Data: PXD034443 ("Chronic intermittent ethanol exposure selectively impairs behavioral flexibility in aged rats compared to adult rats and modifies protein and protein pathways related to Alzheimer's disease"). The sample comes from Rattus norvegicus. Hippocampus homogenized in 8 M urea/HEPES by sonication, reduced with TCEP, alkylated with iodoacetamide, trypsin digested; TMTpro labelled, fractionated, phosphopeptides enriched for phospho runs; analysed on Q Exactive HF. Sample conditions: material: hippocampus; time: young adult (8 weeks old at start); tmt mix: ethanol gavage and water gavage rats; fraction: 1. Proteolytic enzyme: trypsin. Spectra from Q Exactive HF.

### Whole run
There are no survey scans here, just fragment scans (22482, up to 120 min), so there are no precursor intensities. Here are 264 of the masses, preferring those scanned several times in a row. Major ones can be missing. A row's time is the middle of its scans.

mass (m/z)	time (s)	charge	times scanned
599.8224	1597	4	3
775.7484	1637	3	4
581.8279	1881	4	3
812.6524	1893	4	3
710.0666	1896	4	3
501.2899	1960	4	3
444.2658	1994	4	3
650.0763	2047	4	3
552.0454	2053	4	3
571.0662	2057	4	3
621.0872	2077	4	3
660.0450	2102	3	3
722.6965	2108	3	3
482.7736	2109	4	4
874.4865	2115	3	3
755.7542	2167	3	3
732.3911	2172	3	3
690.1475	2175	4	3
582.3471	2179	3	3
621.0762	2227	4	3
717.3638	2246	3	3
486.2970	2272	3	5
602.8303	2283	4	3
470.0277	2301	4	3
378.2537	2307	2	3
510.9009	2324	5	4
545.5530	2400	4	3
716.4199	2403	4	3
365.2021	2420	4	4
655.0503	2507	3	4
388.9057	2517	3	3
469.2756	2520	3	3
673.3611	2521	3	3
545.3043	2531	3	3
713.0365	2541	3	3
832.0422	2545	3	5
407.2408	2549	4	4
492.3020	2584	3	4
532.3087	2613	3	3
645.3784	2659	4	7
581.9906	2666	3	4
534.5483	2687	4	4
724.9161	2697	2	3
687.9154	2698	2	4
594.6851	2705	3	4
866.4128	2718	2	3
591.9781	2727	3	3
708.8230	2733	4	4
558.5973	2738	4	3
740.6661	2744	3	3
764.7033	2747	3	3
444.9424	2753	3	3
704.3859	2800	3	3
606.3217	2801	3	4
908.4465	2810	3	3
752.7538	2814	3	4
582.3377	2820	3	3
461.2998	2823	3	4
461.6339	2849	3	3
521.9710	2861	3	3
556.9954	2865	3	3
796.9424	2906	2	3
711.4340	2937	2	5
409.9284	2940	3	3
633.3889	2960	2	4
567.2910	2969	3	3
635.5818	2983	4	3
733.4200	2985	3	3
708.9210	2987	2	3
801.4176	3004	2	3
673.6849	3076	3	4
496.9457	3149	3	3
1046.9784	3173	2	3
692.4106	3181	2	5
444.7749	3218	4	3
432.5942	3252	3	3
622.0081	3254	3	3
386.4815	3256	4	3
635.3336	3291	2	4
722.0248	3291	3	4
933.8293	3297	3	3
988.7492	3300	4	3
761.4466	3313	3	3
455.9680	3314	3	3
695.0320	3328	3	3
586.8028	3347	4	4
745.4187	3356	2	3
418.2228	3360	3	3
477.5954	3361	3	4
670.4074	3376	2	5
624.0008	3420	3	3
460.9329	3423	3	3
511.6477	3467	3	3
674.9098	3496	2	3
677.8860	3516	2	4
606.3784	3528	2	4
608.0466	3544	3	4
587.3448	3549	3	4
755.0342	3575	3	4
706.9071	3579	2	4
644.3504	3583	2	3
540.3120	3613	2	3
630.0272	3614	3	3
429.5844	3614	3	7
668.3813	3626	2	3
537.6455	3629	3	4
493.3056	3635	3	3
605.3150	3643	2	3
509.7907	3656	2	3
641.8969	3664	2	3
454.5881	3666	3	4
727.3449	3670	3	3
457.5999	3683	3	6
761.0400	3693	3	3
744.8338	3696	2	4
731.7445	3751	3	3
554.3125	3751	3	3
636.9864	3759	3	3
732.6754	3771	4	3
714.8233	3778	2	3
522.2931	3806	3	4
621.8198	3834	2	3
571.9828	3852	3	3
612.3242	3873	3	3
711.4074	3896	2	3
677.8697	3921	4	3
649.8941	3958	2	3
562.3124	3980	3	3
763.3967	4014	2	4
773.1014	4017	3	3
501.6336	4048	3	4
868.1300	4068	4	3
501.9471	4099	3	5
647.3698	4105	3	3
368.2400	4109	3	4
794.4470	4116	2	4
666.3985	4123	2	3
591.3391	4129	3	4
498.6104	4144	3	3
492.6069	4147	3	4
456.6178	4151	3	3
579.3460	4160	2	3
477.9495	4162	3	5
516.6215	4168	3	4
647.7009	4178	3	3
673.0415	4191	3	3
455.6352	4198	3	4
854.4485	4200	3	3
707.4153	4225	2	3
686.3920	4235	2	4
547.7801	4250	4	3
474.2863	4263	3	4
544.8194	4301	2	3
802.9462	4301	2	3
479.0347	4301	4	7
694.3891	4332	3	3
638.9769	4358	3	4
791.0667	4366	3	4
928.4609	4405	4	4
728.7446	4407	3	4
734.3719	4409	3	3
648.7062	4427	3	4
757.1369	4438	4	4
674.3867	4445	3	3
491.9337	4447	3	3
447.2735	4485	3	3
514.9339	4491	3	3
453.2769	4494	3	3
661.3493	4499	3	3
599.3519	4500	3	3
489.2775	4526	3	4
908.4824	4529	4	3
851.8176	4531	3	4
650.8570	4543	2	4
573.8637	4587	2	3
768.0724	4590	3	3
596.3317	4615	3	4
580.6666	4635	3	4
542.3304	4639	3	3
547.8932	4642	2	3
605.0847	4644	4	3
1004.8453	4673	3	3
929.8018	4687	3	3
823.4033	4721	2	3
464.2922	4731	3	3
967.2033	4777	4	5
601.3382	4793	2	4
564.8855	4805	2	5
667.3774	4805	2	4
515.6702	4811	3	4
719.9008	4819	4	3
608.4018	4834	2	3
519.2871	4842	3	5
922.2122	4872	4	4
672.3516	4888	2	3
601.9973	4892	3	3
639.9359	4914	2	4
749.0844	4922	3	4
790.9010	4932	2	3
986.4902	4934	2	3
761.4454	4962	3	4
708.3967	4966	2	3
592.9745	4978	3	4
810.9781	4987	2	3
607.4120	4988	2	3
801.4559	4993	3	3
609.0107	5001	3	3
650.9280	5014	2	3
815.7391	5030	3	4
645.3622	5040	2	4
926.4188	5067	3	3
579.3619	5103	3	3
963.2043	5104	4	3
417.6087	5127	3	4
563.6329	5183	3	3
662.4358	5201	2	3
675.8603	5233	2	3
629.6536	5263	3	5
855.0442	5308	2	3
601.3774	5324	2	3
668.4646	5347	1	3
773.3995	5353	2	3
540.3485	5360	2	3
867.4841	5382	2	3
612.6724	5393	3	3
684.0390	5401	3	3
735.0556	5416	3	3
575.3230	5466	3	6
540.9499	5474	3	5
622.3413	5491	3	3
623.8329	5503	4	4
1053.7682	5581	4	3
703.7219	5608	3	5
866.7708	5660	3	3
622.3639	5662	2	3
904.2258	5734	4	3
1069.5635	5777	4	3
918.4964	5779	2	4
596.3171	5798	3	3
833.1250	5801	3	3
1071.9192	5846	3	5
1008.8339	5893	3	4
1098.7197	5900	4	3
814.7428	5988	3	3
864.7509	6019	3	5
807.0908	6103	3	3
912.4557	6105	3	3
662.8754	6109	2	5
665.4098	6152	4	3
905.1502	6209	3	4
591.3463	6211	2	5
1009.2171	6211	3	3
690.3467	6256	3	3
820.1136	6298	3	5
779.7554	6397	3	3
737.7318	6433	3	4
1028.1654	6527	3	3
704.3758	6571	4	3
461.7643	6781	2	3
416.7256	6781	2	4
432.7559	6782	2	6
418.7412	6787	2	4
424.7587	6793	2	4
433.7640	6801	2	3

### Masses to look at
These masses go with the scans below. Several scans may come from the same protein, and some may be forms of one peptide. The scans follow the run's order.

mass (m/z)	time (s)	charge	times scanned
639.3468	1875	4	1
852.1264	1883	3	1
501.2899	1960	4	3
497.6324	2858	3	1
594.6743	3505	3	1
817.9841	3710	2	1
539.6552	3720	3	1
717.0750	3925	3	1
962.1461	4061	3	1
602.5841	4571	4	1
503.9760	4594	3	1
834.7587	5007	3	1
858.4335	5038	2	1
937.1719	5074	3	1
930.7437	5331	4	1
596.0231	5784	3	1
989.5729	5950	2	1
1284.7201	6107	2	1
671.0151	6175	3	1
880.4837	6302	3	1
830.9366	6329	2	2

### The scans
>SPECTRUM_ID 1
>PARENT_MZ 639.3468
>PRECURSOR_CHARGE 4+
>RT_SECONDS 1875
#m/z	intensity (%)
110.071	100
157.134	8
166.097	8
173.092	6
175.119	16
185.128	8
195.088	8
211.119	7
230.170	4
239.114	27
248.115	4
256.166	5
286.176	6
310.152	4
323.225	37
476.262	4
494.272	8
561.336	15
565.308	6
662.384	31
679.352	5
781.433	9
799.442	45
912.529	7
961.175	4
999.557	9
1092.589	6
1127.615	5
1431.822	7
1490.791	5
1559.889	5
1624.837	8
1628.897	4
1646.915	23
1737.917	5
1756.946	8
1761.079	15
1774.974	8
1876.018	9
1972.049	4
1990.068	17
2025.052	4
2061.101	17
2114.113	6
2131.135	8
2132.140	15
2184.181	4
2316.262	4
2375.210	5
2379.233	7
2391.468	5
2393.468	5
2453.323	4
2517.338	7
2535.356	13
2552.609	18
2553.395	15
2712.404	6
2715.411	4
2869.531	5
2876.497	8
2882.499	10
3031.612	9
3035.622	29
Interpreted peaks:
175.119,y1
561.336,y5
662.384,y6
799.442,y7
912.529,y8
999.557,y9
1127.615,y10
781.433,y7-18
1624.837,b13-18
1737.917,b14-18
256.166,int ALA
286.176,int TAL
110.071,H immonium
Peptide matches:
* [+304.2071]-HTALAANTQSQQSIHTTTLAR (0.90)
From: WD repeat-containing protein 7 (Wdr7, Q9ERH3)

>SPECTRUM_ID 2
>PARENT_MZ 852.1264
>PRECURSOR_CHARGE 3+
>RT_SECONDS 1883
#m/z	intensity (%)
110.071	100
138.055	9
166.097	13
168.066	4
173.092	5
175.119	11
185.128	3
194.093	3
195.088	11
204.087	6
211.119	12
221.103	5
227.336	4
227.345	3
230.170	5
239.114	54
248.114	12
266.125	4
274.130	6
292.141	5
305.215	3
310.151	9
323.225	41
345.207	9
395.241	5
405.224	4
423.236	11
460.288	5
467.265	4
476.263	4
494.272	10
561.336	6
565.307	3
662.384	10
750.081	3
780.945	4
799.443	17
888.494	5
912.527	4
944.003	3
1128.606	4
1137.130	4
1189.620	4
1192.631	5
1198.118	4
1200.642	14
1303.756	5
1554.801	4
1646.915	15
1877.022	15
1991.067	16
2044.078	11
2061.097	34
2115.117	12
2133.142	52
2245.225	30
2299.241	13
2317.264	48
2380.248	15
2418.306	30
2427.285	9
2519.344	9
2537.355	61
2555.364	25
Same neutral mass as scan 1, in a different charge state and at about the same time. Shared peaks include that scan's y1, y5, y6, y7 and y8.
Interpreted peaks:
175.119,y1
460.288,y4
561.336,y5
662.384,y6
799.443,y7
912.527,y8
2380.248,b20
1554.801,y14-17
110.071,H immonium
305.215,intact tag
Peptide matches:
* [+304.2071]-HTALAANTQSQQSIHTTTLAR (0.90)
From: WD repeat-containing protein 7 (Wdr7, Q9ERH3)

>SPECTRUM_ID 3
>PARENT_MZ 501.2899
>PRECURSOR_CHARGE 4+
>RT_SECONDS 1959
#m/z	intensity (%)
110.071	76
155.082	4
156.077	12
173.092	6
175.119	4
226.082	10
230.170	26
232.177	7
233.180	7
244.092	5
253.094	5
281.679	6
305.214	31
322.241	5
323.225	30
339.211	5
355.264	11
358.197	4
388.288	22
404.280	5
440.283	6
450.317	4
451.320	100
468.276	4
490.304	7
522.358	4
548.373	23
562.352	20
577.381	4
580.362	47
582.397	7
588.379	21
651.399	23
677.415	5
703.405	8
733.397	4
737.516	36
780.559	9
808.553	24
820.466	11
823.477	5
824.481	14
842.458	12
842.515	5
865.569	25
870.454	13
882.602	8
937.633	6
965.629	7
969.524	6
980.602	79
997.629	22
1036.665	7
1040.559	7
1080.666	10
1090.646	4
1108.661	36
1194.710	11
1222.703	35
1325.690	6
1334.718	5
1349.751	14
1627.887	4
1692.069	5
Interpreted peaks:
451.320,y1
580.362,y2
651.399,y3
737.516,b1
808.553,b2
865.569,b3
980.602,b4
1108.661,b5
1222.703,b6
562.352,y2-18
281.679,y2-18^2
1090.646,b5-18
1334.718,b7-17
780.559,a2
1080.666,a5
1194.710,a6
244.092,int DQ
305.214,intact tag
Peptide matches:
* [+304.2071]-K[+304.2071]AGDQNEAEK[+304.2071] (0.99)
From: Na(+)/H(+) exchange regulatory cofactor NHE-RF1 (Nherf1, Q9JJ19)

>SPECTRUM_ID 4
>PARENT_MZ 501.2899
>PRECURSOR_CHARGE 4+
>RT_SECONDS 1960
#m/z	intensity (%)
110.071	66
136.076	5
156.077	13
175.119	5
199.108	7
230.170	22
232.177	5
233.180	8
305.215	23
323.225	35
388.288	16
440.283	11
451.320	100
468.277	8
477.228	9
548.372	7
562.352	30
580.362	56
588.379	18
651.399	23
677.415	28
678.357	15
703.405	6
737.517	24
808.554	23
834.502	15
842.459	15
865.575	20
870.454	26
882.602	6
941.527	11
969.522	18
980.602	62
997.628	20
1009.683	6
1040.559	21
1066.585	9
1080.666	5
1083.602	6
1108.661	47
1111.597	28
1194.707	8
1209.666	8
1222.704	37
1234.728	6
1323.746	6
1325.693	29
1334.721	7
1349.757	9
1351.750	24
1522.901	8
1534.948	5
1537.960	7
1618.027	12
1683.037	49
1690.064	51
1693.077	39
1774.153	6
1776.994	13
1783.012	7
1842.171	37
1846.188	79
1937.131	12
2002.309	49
Same precursor as scan 3 and at about the same time. The peaks in common include that scan's b2, b3, b4, b5, b6, y1, y2 and y3.
Interpreted peaks:
451.320,y1
580.362,y2
651.399,y3
737.517,b1
808.554,b2
865.575,b3
980.602,b4
1108.661,b5
1222.704,b6
1351.750,b7
562.352,y2-18
1334.721,b7-17
1080.666,a5
1194.707,a6
1323.746,a7
305.215,intact tag
Peptide matches:
* [+304.2071]-K[+304.2071]AGDQNEAEK[+304.2071] (0.99)
From: Na(+)/H(+) exchange regulatory cofactor NHE-RF1 (Nherf1, Q9JJ19)

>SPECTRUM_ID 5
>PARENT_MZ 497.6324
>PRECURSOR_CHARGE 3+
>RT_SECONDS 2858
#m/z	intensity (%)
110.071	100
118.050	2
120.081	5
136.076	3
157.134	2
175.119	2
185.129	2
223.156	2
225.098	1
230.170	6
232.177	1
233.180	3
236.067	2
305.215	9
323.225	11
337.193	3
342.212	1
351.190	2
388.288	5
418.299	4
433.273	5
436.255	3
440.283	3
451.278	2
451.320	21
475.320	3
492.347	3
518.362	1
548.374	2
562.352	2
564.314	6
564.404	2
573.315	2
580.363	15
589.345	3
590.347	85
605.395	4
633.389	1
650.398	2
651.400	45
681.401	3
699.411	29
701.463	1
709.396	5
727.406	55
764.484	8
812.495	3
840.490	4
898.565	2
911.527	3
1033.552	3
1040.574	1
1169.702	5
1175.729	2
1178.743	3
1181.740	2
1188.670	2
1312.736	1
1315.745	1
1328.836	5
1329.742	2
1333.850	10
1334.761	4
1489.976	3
Interpreted peaks:
451.320,y1
580.363,y2
651.400,y3
764.484,y4
451.278,y5^2
418.299,b1
475.320,b2
590.347,b3
727.406,b4
840.490,b5
911.527,b6
1040.574,b7
633.389,y3-18
709.396,b4-18
562.352,a3
699.411,a4
812.495,a5
157.134,int IA-28
185.129,int IA
110.071,H immonium
305.215,intact tag
Peptide matches:
* [+304.2071]-LGDHIAEK[+304.2071] (0.99)
From: Vir like m6A methyltransferase associated (Virma, D3ZKC9)

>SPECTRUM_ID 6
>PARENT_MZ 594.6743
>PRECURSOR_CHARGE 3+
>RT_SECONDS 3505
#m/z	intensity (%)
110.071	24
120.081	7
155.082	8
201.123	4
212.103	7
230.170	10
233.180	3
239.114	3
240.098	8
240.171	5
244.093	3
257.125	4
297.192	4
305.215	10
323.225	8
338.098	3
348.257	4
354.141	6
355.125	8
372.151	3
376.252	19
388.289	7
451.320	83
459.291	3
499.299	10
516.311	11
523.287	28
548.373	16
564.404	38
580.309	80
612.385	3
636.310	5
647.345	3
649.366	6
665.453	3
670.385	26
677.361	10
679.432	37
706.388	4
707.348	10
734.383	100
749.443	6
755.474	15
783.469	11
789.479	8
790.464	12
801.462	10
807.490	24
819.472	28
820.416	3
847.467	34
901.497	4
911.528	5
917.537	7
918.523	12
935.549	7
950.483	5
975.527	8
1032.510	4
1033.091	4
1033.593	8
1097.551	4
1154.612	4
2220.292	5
Interpreted peaks:
451.320,y1
564.404,y2
679.432,y3
807.490,y4
935.549,y5
376.252,b1
523.287,b2
580.309,b3
677.361,b4
734.383,b5
847.467,b6
975.527,b7
789.479,y4-18
790.464,y4-17
917.537,y5-18
918.523,y5-17
516.311,y6-17^2
459.291,b2-64
670.385,b5-64
783.469,b6-64
911.528,b7-64
1154.612,b9-64
348.257,a1
649.366,a4
706.388,a5
819.472,a6
155.082,int GP
212.103,int GPG
244.093,int QD
257.125,int QQ
372.151,int QQD
305.215,intact tag
Peptide matches:
* [+304.2071]-AM[+15.9949]GPGIQQDIK[+304.2071] (0.99)
From: Serine/threonine-protein kinase mTOR (Mtor, P42346)

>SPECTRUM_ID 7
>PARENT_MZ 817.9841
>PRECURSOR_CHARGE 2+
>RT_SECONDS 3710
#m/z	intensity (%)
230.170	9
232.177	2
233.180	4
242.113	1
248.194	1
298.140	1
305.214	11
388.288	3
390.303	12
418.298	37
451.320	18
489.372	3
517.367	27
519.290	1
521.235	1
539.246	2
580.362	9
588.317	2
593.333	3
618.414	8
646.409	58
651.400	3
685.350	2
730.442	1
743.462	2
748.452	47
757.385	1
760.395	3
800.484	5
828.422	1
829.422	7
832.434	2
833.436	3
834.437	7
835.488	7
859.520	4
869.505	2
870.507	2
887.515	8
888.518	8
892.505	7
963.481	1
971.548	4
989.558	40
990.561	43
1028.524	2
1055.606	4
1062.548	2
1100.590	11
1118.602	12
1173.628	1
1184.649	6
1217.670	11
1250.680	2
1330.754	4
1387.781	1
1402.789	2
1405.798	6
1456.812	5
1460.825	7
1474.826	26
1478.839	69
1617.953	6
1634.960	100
Interpreted peaks:
451.320,y1
580.362,y2
651.400,y3
748.452,y4
835.488,y5
892.505,y6
989.558,y7
1118.602,y8
1217.670,y9
418.298,b1
517.367,b2
646.409,b3
743.462,b4
800.484,b5
887.515,b6
1055.606,b8
1184.649,b9
730.442,y4-18
971.548,y7-18
1100.590,y8-18
869.505,b6-18
390.303,a1
489.372,a2
618.414,a3
859.520,a6
1634.960,p
242.113,int PGS
298.140,int PAE
539.246,int PGSPAE
305.214,intact tag
870.507,b6-18 isotope
888.518,b6 isotope
990.561,y7 isotope
Peptide matches:
* [+304.2071]-LVEPGSPAEK[+304.2071] (0.99)
From: Na(+)/H(+) exchange regulatory cofactor NHE-RF1 (Nherf1, Q9JJ19)

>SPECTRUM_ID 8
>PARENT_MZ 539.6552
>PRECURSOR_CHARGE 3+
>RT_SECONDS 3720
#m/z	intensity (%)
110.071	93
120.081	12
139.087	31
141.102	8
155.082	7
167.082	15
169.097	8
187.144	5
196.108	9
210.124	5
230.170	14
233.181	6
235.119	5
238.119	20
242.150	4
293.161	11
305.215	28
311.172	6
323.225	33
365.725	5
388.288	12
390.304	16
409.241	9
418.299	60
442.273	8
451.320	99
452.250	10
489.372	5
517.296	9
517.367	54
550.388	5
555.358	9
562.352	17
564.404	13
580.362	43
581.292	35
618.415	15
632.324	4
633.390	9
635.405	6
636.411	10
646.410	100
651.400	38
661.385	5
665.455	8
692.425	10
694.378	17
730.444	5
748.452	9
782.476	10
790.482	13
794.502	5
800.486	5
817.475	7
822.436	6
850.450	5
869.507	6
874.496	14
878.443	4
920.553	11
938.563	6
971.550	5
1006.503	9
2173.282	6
Interpreted peaks: no assignments
Peptide matches: no peptide assigned

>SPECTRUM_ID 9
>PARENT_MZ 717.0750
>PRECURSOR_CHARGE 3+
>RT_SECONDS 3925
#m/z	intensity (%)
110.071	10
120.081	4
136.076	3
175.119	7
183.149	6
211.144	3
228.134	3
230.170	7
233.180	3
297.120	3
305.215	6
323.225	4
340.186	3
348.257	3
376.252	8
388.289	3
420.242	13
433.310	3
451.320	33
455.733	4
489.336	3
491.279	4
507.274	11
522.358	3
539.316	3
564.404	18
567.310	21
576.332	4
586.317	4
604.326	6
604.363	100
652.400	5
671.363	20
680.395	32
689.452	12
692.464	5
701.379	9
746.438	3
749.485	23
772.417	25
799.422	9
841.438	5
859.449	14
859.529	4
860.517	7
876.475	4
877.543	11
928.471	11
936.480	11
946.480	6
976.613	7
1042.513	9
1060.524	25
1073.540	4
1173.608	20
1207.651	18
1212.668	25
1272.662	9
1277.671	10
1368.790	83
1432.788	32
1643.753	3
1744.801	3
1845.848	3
Interpreted peaks:
451.320,y1
564.404,y2
692.464,y3
749.485,y4
877.543,y5
976.613,y6
420.242,b1
507.274,b2
604.326,b3
701.379,b4
772.417,b5
859.449,b6
946.480,b7
1060.524,b8
1173.608,b9
433.310,y1-18
860.517,y5-17
680.395,y10-18^2
586.317,b3-18
841.438,b6-18
928.471,b7-18
1042.513,b8-18
576.332,a3
305.215,intact tag
Peptide matches:
* [+304.2071]-DSPPASSNIVQGQIK[+304.2071] (0.99)
From: WD repeat-containing protein 7 (Wdr7, Q9ERH3)

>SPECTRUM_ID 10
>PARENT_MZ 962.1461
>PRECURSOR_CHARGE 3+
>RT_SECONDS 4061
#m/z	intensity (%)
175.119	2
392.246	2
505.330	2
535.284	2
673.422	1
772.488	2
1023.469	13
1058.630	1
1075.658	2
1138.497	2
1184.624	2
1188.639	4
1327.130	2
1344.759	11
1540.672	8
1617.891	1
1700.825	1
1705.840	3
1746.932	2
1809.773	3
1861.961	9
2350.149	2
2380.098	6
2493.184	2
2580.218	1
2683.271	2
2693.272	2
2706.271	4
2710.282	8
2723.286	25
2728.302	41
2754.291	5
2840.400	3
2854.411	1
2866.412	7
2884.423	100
Interpreted peaks:
175.119,y1
535.284,y5
1023.469,y10
1138.497,y11
1540.672,y15
1809.773,y18
2380.098,y23
2493.184,y24
392.246,b1
505.330,b2
673.422,b4
772.488,b5
1075.658,b7
1344.759,b10
1617.891,b13
1746.932,b14
1861.961,b15
2350.149,b20
1058.630,b7-17
2693.272,b24-17
2884.423,p
Peptide matches:
* [+304.2071]-SLPAVFRPGDSSVEDGQSSEATTSR (0.90)
From: Small G protein signaling modulator 1 (Sgsm1, A0A8I6A6E1)

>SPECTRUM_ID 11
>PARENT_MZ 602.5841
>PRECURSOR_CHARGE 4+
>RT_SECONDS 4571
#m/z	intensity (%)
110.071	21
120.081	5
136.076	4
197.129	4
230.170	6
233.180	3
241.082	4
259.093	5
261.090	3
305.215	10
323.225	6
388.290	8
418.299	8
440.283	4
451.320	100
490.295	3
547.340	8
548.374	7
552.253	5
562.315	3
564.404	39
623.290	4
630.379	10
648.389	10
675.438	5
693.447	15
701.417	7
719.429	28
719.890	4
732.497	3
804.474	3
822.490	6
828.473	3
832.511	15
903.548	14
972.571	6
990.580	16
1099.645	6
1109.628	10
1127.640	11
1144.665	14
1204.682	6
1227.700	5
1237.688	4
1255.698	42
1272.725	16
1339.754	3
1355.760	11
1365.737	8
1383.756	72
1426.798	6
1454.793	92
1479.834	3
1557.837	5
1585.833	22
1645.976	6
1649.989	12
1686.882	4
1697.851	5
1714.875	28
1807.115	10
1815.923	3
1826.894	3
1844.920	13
Interpreted peaks:
451.320,y1
564.404,y2
693.447,y3
822.490,y4
418.299,b1
547.340,b2
648.389,b3
719.429,b4
832.511,b5
903.548,b6
990.580,b7
1127.640,b8
1255.698,b9
1383.756,b10
1454.793,b11
1585.833,b12
1714.875,b13
675.438,y3-18
804.474,y4-18
630.379,b3-18
701.417,b4-18
972.571,b7-18
1109.628,b8-18
1237.688,b9-18
1365.737,b10-18
1697.851,b13-17
1826.894,b14-17
1099.645,a8
1227.700,a9
1355.760,a10
1426.798,a11
1557.837,a12
1686.882,a13
241.082,int EE-18
259.093,int EE
261.090,int ME
110.071,H immonium
305.215,intact tag
Peptide matches:
* [+304.2071]-LETAIASHQQAMEELK[+304.2071] (0.99)
From: CAP-Gly domain-containing linker protein 1 (Clip1, Q9JK25)

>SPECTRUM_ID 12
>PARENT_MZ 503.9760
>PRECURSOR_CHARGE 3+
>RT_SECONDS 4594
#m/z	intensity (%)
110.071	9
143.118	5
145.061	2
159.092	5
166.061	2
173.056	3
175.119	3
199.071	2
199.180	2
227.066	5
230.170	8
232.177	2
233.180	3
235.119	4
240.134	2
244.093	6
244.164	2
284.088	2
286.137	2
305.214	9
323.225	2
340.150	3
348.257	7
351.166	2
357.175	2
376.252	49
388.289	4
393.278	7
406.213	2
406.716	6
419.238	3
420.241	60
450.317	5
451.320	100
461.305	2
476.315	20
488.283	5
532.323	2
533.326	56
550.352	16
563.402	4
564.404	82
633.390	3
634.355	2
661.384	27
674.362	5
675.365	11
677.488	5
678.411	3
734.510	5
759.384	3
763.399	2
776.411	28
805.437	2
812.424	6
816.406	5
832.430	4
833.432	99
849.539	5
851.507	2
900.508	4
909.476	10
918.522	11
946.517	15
Interpreted peaks:
451.320,y1
564.404,y2
677.488,y3
734.510,y4
849.539,y5
420.241,b1
533.326,b2
661.384,b3
776.411,b4
833.432,b5
946.517,b6
759.384,b4-17
816.406,b5-17
633.390,a3
805.437,a5
918.522,a6
145.061,int DG-28
173.056,int DG
244.093,int QD
286.137,int DGL
357.175,int IQD
305.214,intact tag
Peptide matches:
* [+304.2071]-DIQDGLLK[+304.2071] (0.99)
From: Serine/threonine-protein kinase mTOR (Mtor, P42346)

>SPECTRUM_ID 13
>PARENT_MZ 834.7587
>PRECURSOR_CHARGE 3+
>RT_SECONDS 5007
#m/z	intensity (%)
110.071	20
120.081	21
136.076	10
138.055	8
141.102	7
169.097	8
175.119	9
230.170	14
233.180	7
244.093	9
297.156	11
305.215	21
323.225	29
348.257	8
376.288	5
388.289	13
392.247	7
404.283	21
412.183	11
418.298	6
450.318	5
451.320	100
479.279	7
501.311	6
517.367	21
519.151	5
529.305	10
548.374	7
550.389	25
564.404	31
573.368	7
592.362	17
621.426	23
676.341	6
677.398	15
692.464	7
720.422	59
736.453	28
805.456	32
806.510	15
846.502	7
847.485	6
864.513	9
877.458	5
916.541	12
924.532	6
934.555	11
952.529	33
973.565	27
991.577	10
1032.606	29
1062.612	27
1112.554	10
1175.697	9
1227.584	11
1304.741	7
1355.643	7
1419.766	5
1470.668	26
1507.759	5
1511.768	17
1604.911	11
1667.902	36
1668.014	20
Interpreted peaks:
451.320,y1
550.389,y2
621.426,y3
736.453,y4
864.513,y5
1032.606,y7
404.283,b1
517.367,b2
677.398,b3
805.456,b4
952.529,b5
1112.554,b6
1227.584,b7
1355.643,b8
1470.668,b9
846.502,y5-18
847.485,y5-17
376.288,a1
924.532,a5
141.102,int PA-28
169.097,int PA
244.093,int DQ
297.156,int PAQ
412.183,int QDPA
519.151,int C[+57.0215]DQD
120.081,F immonium
305.215,intact tag
Peptide matches:
* [+304.2071]-VLC[+57.0215]QFC[+57.0215]DQDPAQDAVK[+304.2071] (0.99)
From: E3 ubiquitin-protein ligase Midline-1 (Mid1, P82458)
Likely co-fragmented peptide: [+304.2071]-SSIQITGALEDQM[+15.9949]NQLK[+304.2071], charge 3, m/z 834.12; its peaks: b2 479.279, y2 564.404, b3 592.362, y3 692.464, b4 720.422, y4 806.510, b6 934.555, b7 991.577, b8 1062.612, b9 1175.697, b10 1304.741, b11 1419.766

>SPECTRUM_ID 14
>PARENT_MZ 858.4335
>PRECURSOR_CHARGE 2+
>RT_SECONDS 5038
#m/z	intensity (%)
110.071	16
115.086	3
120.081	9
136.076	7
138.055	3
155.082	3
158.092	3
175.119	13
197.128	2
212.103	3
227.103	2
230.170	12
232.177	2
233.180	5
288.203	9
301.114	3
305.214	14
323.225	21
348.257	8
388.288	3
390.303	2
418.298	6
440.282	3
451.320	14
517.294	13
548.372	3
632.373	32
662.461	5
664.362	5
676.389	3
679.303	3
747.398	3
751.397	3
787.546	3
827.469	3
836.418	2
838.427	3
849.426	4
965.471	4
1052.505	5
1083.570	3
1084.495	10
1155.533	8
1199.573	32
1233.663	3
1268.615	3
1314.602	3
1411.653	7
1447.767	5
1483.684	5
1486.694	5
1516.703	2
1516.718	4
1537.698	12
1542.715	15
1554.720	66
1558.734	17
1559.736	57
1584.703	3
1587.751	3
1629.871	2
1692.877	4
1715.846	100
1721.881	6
Interpreted peaks:
175.119,y1
632.373,y6
747.398,y7
965.471,y9
1052.505,y10
1199.573,y11
1314.602,y12
517.294,b2
664.362,b3
751.397,b4
838.427,b5
1084.495,b7
1155.533,b8
1268.615,b9
158.092,y1-17
849.426,p-18^2
120.081,F immonium
305.214,intact tag
Peptide matches:
* [+304.2071]-PDFSSMDALTATR (0.99)
From: Rho GTPase-activating protein 35 (Arhgap35, P81128)

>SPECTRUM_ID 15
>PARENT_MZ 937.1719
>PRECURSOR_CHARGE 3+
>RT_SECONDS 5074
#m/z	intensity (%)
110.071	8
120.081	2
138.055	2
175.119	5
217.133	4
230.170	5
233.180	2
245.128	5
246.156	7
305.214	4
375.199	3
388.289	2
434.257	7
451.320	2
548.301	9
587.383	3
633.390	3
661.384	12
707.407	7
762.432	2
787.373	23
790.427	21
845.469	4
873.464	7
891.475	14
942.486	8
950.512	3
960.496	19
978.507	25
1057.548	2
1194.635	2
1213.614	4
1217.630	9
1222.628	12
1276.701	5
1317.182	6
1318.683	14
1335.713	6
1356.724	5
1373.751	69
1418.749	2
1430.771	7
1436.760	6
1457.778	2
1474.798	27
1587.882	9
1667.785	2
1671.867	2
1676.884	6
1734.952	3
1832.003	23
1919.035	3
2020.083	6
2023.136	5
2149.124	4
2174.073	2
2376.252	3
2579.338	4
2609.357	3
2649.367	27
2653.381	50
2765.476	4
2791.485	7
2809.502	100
Interpreted peaks:
175.119,y1
246.156,y2
375.199,y3
787.373,y6
1276.701,y8
1373.751,y9
1474.798,y10
1587.882,y11
1734.952,y12
1832.003,y13
1919.035,y14
2020.083,y15
2149.124,y16
2376.252,y18
434.257,b1
548.301,b2
661.384,b3
790.427,b4
891.475,b5
978.507,b6
1222.628,b8
1335.713,b9
1436.760,b10
2023.136,b13
1356.724,y9-17
1457.778,y10-17
873.464,b5-18
960.496,b6-18
1057.548,b7-18
1318.683,b9-17
1418.749,b10-18
633.390,a3
762.432,a4
950.512,a6
1194.635,a8
2809.502,p
217.133,int PF-28
245.128,int PF
587.383,int PGK[+304.2071]
120.081,F immonium
305.214,intact tag
Peptide matches:
* [+304.2071]-ENLETSPFITPGK[+304.2071]PWEEAR (0.99)
From: Rho GTPase-activating protein 35 (Arhgap35, P81128)

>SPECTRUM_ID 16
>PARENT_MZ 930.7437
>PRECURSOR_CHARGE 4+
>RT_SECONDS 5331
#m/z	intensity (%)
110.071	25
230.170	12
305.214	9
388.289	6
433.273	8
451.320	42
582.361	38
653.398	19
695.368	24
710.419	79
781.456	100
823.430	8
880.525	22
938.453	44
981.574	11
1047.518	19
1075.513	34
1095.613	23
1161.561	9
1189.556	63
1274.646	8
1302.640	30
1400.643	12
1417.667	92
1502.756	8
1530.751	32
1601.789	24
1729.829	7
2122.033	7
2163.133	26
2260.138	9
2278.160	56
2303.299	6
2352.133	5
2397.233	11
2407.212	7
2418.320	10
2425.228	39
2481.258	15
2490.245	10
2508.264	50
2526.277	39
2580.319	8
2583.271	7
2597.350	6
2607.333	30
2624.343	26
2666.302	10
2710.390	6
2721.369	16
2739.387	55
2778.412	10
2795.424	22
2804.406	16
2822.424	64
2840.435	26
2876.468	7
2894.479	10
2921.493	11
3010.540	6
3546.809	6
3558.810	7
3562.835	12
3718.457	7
Interpreted peaks:
451.320,y1
582.361,y2
653.398,y3
710.419,y4
781.456,y5
880.525,y6
981.574,y7
1095.613,y8
2303.299,y16
2418.320,y17
433.273,b1
695.368,b3
823.430,b4
938.453,b5
1075.513,b6
1189.556,b7
1302.640,b8
1417.667,b9
1530.751,b10
1601.789,b11
2163.133,b13
2278.160,b14
2425.228,b15
2526.277,b16
2739.387,b18
2840.435,b19
3010.540,b21
1400.643,b9-17
2260.138,b14-18
2407.212,b15-18
2508.264,b16-18
2607.333,b17-18
2721.369,b18-18
2822.424,b19-18
2921.493,b20-18
1047.518,a6
1161.561,a7
1274.646,a8
1502.756,a10
2397.233,a15
110.071,H immonium
305.214,intact tag
Peptide matches:
* [+304.2071]-QFDQDHNLDLAEK[+304.2071]DFTVNTVAGAMK[+304.2071] (0.99)
From: Rho GTPase-activating protein 35 (Arhgap35, P81128)

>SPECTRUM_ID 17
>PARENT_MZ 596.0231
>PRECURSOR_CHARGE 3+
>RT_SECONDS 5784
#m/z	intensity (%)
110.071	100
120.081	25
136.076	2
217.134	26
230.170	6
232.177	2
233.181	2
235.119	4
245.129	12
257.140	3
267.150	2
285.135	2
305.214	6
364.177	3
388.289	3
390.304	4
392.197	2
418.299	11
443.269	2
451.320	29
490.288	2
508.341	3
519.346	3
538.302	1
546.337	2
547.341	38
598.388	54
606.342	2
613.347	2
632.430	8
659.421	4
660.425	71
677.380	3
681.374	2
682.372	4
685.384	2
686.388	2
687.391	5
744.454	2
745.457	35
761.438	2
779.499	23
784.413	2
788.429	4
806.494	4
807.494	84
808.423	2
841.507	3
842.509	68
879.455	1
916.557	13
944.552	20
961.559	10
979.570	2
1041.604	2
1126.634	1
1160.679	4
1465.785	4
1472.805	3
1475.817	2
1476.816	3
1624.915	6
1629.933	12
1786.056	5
Interpreted peaks:
451.320,y1
598.388,y2
745.457,y3
842.509,y4
979.570,y5
490.288,y5^2
1126.634,y6
418.299,b1
547.341,b2
660.425,b3
807.494,b4
944.552,b5
1041.604,b6
390.304,a1
519.346,a2
632.430,a3
779.499,a4
916.557,a5
1786.056,p
217.134,int PF-28
235.119,int HP
245.129,int PF
257.140,int FH-28
285.135,int FH
392.197,int PFF
110.071,H immonium
120.081,F immonium
305.214,intact tag
Peptide matches:
* [+304.2071]-LELFHPFFK[+304.2071] (0.99)
From: Rho GTPase-activating protein 35 (Arhgap35, P81128)

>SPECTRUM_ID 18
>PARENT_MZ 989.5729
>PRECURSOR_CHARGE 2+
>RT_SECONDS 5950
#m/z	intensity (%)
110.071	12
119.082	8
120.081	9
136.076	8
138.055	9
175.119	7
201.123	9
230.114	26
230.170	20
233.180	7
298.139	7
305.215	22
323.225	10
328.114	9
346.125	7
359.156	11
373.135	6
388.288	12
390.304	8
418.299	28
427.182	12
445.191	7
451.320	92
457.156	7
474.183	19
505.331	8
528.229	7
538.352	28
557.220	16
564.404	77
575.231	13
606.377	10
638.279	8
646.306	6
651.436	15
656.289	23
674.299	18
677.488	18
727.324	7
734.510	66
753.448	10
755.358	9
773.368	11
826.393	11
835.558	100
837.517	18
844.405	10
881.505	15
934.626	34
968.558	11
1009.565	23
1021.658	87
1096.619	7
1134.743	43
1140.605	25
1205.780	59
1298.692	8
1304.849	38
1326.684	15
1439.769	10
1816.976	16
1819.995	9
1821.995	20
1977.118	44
Interpreted peaks:
451.320,y1
564.404,y2
677.488,y3
734.510,y4
835.558,y5
934.626,y6
1021.658,y7
1134.743,y8
1205.780,y9
1304.849,y10
230.114,b2
359.156,b3
474.183,b4
575.231,b5
674.299,b6
773.368,b7
844.405,b8
457.156,b4-17
557.220,b5-18
656.289,b6-18
755.358,b7-18
826.393,b8-18
646.306,a6
201.123,int TV
328.114,int EDT-18
346.125,int EDT
373.135,int QED
445.191,int EDTV
305.215,intact tag
Peptide matches:
* TQEDTVVALSVTGILK[+304.2071] (0.99)
From: WD repeat-containing protein 7 (Wdr7, Q9ERH3)

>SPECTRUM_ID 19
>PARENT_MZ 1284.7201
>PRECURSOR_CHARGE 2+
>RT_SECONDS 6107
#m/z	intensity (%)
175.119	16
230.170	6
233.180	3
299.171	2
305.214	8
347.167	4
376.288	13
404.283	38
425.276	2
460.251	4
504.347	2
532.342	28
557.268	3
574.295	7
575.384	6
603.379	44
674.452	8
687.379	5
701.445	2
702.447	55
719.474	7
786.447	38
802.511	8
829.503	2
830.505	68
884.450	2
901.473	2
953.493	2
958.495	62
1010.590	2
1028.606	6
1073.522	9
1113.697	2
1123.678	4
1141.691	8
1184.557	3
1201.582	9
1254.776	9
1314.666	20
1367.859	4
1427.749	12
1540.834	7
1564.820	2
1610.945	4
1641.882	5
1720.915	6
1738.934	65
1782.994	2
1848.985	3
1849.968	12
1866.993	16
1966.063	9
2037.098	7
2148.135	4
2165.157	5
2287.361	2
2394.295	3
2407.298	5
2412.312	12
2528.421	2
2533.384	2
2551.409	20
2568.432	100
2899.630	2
Interpreted peaks:
175.119,y1
347.167,y3
460.251,y4
574.295,y5
687.379,y6
786.447,y7
901.473,y8
958.495,y9
1073.522,y10
1201.582,y11
1314.666,y12
1427.749,y13
1540.834,y14
1641.882,y15
1738.934,y16
1866.993,y17
1966.063,y18
2037.098,y19
2165.157,y20
404.283,b1
532.342,b2
603.379,b3
702.447,b4
830.505,b5
1028.606,b7
1141.691,b8
1254.776,b9
1367.859,b10
1610.945,b12
1782.994,b14
557.268,y5-17
884.450,y8-17
1184.557,y11-17
1720.915,y16-18
1848.985,y17-18
1849.968,y17-17
2148.135,y20-17
1010.590,b7-18
1123.678,b8-18
376.288,a1
504.347,a2
575.384,a3
674.452,a4
802.511,a5
1113.697,a8
2568.432,p
299.171,int QAV
425.276,int PTLI
305.214,intact tag
Peptide matches:
* [+304.2071]-VQAVQPTLILQDGDVINLGDR (0.99)
From: Acyl-coenzyme A thioesterase MBLAC2 (Mblac2, D4A249)

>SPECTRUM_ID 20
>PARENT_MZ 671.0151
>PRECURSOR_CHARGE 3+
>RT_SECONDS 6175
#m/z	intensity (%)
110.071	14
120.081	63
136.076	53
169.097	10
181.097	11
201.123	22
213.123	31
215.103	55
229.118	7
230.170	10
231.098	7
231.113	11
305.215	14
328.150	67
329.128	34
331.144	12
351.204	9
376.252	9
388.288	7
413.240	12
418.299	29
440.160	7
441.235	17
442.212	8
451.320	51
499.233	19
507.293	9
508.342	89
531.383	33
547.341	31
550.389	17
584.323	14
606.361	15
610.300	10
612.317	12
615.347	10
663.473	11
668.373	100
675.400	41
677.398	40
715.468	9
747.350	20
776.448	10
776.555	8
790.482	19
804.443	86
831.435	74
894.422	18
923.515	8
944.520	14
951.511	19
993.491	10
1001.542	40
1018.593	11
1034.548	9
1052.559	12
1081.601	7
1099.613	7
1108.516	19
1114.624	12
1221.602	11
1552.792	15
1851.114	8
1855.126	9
Interpreted peaks:
451.320,y1
508.342,y2
668.373,y3
831.435,y4
944.520,y5
1001.542,y6
1114.624,y7
213.123,b2
328.150,b3
441.235,b4
413.240,a4
329.128,int PAC[+57.0215]
331.144,int C[+57.0215]LG
442.212,int PAC[+57.0215]L
499.233,int PAC[+57.0215]LG
612.317,int PAC[+57.0215]LGL
136.076,Y immonium
305.215,intact tag
Peptide matches:
* [+42.0106]-AVDIQPAC[+57.0215]LGLYC[+57.0215]GK[+304.2071] (0.99)
From: JNK1/MAPK8-associated membrane protein (Jkamp, A0ABK0LHK6)
Likely co-fragmented peptide: [+304.2071]-AMVALIDVFHQYSGR, charge 3, m/z 671.03; its peaks: b2 507.293, b3 606.361, b4 677.398, y6 747.350, b5 790.482, y7 894.422, y8 993.491, b7 1018.593, y9 1108.516, y10 1221.602

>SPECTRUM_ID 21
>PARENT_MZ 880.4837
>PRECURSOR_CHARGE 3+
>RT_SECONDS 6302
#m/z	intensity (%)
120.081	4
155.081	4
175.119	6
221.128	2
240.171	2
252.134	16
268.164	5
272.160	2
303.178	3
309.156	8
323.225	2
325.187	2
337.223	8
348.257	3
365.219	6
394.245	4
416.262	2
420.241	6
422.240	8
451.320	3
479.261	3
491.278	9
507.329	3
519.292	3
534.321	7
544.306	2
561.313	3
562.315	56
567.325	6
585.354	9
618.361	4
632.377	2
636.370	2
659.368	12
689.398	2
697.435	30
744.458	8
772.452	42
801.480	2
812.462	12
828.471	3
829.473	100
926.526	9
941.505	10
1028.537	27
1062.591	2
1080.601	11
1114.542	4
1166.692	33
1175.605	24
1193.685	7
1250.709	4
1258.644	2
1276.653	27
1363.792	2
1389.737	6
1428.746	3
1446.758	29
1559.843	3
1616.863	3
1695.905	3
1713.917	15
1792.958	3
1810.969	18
Interpreted peaks:
175.119,y1
303.178,y2
416.262,y3
697.435,y6
812.462,y7
941.505,y8
1028.537,y9
1175.605,y10
1276.653,y11
1389.737,y12
1446.758,y13
1559.843,y14
1616.863,y15
1713.917,y16
1810.969,y17
420.241,b1
491.278,b2
562.315,b3
659.368,b4
772.452,b5
829.473,b6
926.526,b7
1080.601,b9
1193.685,b10
1250.709,b11
1363.792,b12
567.325,y5-17
1258.644,y11-18
1428.746,y13-18
1695.905,y16-18
1792.958,y17-18
544.306,b3-18
1062.591,b9-18
534.321,a3
744.458,a5
801.480,a6
155.081,int GP
252.134,int GPP
268.164,int PLG
272.160,int GLT
309.156,int GPPG
325.187,int PGIG
365.219,int PLGP
422.240,int PPGIG
519.292,int PLGPPG
120.081,F immonium
Peptide matches:
* [+304.2071]-DAAPLGPPGIGLTFSEDIPALQR (0.99)
From: Leucine zipper putative tumor suppressor 1 (Lzts1, Q8CFC9)

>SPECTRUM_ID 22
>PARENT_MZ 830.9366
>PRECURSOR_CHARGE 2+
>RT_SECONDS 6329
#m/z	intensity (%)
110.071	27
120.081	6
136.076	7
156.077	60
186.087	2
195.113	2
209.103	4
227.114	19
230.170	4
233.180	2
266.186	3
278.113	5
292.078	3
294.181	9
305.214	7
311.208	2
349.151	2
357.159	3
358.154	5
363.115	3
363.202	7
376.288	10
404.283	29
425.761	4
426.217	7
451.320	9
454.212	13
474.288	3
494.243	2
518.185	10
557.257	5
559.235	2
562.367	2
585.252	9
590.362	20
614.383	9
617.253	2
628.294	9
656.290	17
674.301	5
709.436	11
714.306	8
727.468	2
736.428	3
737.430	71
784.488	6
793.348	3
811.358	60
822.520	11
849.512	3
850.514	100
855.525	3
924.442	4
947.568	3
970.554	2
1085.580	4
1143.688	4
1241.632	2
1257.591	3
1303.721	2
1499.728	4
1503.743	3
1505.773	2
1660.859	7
Interpreted peaks:
156.077,y1
227.114,y2
358.154,y3
518.185,y4
617.253,y5
714.306,y6
811.358,y7
924.442,y8
1257.591,y10
404.283,b1
590.362,b2
737.430,b3
850.514,b4
947.568,b5
1143.688,b7
1303.721,b8
209.103,y2-18
376.288,a1
562.367,a2
709.436,a3
822.520,a4
1660.859,p
195.113,int PP
292.078,int C[+57.0215]M
294.181,int PPV
357.159,int PVC[+57.0215]
363.115,int C[+57.0215]MA
454.212,int PPVC[+57.0215]
559.235,int PVC[+57.0215]MA
585.252,int PPVC[+57.0215]M
656.290,int PPVC[+57.0215]MA
110.071,H immonium
120.081,F immonium
305.214,intact tag
Peptide matches:
* [+304.2071]-VWFLPPVC[+57.0215]MAH (0.99)
From: Family with sequence similarity 120 member A (Fam120a, D4AB03)

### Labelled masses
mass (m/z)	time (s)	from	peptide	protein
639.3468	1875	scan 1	[+304.2071]-HTALAANTQSQQSIHTTTLAR	Wdr7
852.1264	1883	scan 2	[+304.2071]-HTALAANTQSQQSIHTTTLAR	Wdr7
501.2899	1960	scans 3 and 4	[+304.2071]-K[+304.2071]AGDQNEAEK[+304.2071]	Nherf1
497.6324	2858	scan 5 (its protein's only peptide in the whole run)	[+304.2071]-LGDHIAEK[+304.2071]	Virma (rests on one peptide)
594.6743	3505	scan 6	[+304.2071]-AM[+15.9949]GPGIQQDIK[+304.2071]	Mtor
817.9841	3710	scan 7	[+304.2071]-LVEPGSPAEK[+304.2071]	Nherf1
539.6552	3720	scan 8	unlabelled	-
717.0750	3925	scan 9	[+304.2071]-DSPPASSNIVQGQIK[+304.2071]	Wdr7
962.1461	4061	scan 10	[+304.2071]-SLPAVFRPGDSSVEDGQSSEATTSR	Sgsm1
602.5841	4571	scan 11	[+304.2071]-LETAIASHQQAMEELK[+304.2071]	Clip1
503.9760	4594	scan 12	[+304.2071]-DIQDGLLK[+304.2071]	Mtor
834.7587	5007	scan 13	[+304.2071]-VLC[+57.0215]QFC[+57.0215]DQDPAQDAVK[+304.2071]	Mid1
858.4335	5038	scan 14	[+304.2071]-PDFSSMDALTATR	Arhgap35
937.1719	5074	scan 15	[+304.2071]-ENLETSPFITPGK[+304.2071]PWEEAR	Arhgap35
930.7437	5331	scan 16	[+304.2071]-QFDQDHNLDLAEK[+304.2071]DFTVNTVAGAMK[+304.2071]	Arhgap35
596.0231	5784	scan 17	[+304.2071]-LELFHPFFK[+304.2071]	Arhgap35
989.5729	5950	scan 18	TQEDTVVALSVTGILK[+304.2071]	Wdr7
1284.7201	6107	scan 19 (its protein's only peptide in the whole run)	[+304.2071]-VQAVQPTLILQDGDVINLGDR	Mblac2 (rests on one peptide)
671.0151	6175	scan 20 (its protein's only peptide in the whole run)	[+42.0106]-AVDIQPAC[+57.0215]LGLYC[+57.0215]GK[+304.2071]	Jkamp (rests on one peptide)
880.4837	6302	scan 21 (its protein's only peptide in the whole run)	[+304.2071]-DAAPLGPPGIGLTFSEDIPALQR	Lzts1 (rests on one peptide)
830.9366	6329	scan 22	[+304.2071]-VWFLPPVC[+57.0215]MAH	Fam120a

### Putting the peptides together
- Scans 1, 2, 9 and 18: 3 peptides of WD repeat-containing protein 7 (Wdr7, Q9ERH3). These scans cover residues 172-187, 934-948 and 1279-1299 of its 1488 residues.
- Scans 3, 4 and 7: 2 peptides of Na(+)/H(+) exchange regulatory cofactor NHE-RF1 (Nherf1, Q9JJ19). These scans cover residues 41-50 and 130-139 of its 356 residues.
- Scans 6 and 12: 2 peptides of Serine/threonine-protein kinase mTOR (Mtor, P42346). These scans cover residues 492-502 and 534-541 of its 2549 residues.
- Scans 14, 15, 16 and 17: 4 peptides of Rho GTPase-activating protein 35 (Arhgap35, P81128). These scans cover residues 438-456, 931-939, 1298-1322 and 1407-1419 of its 1499 residues.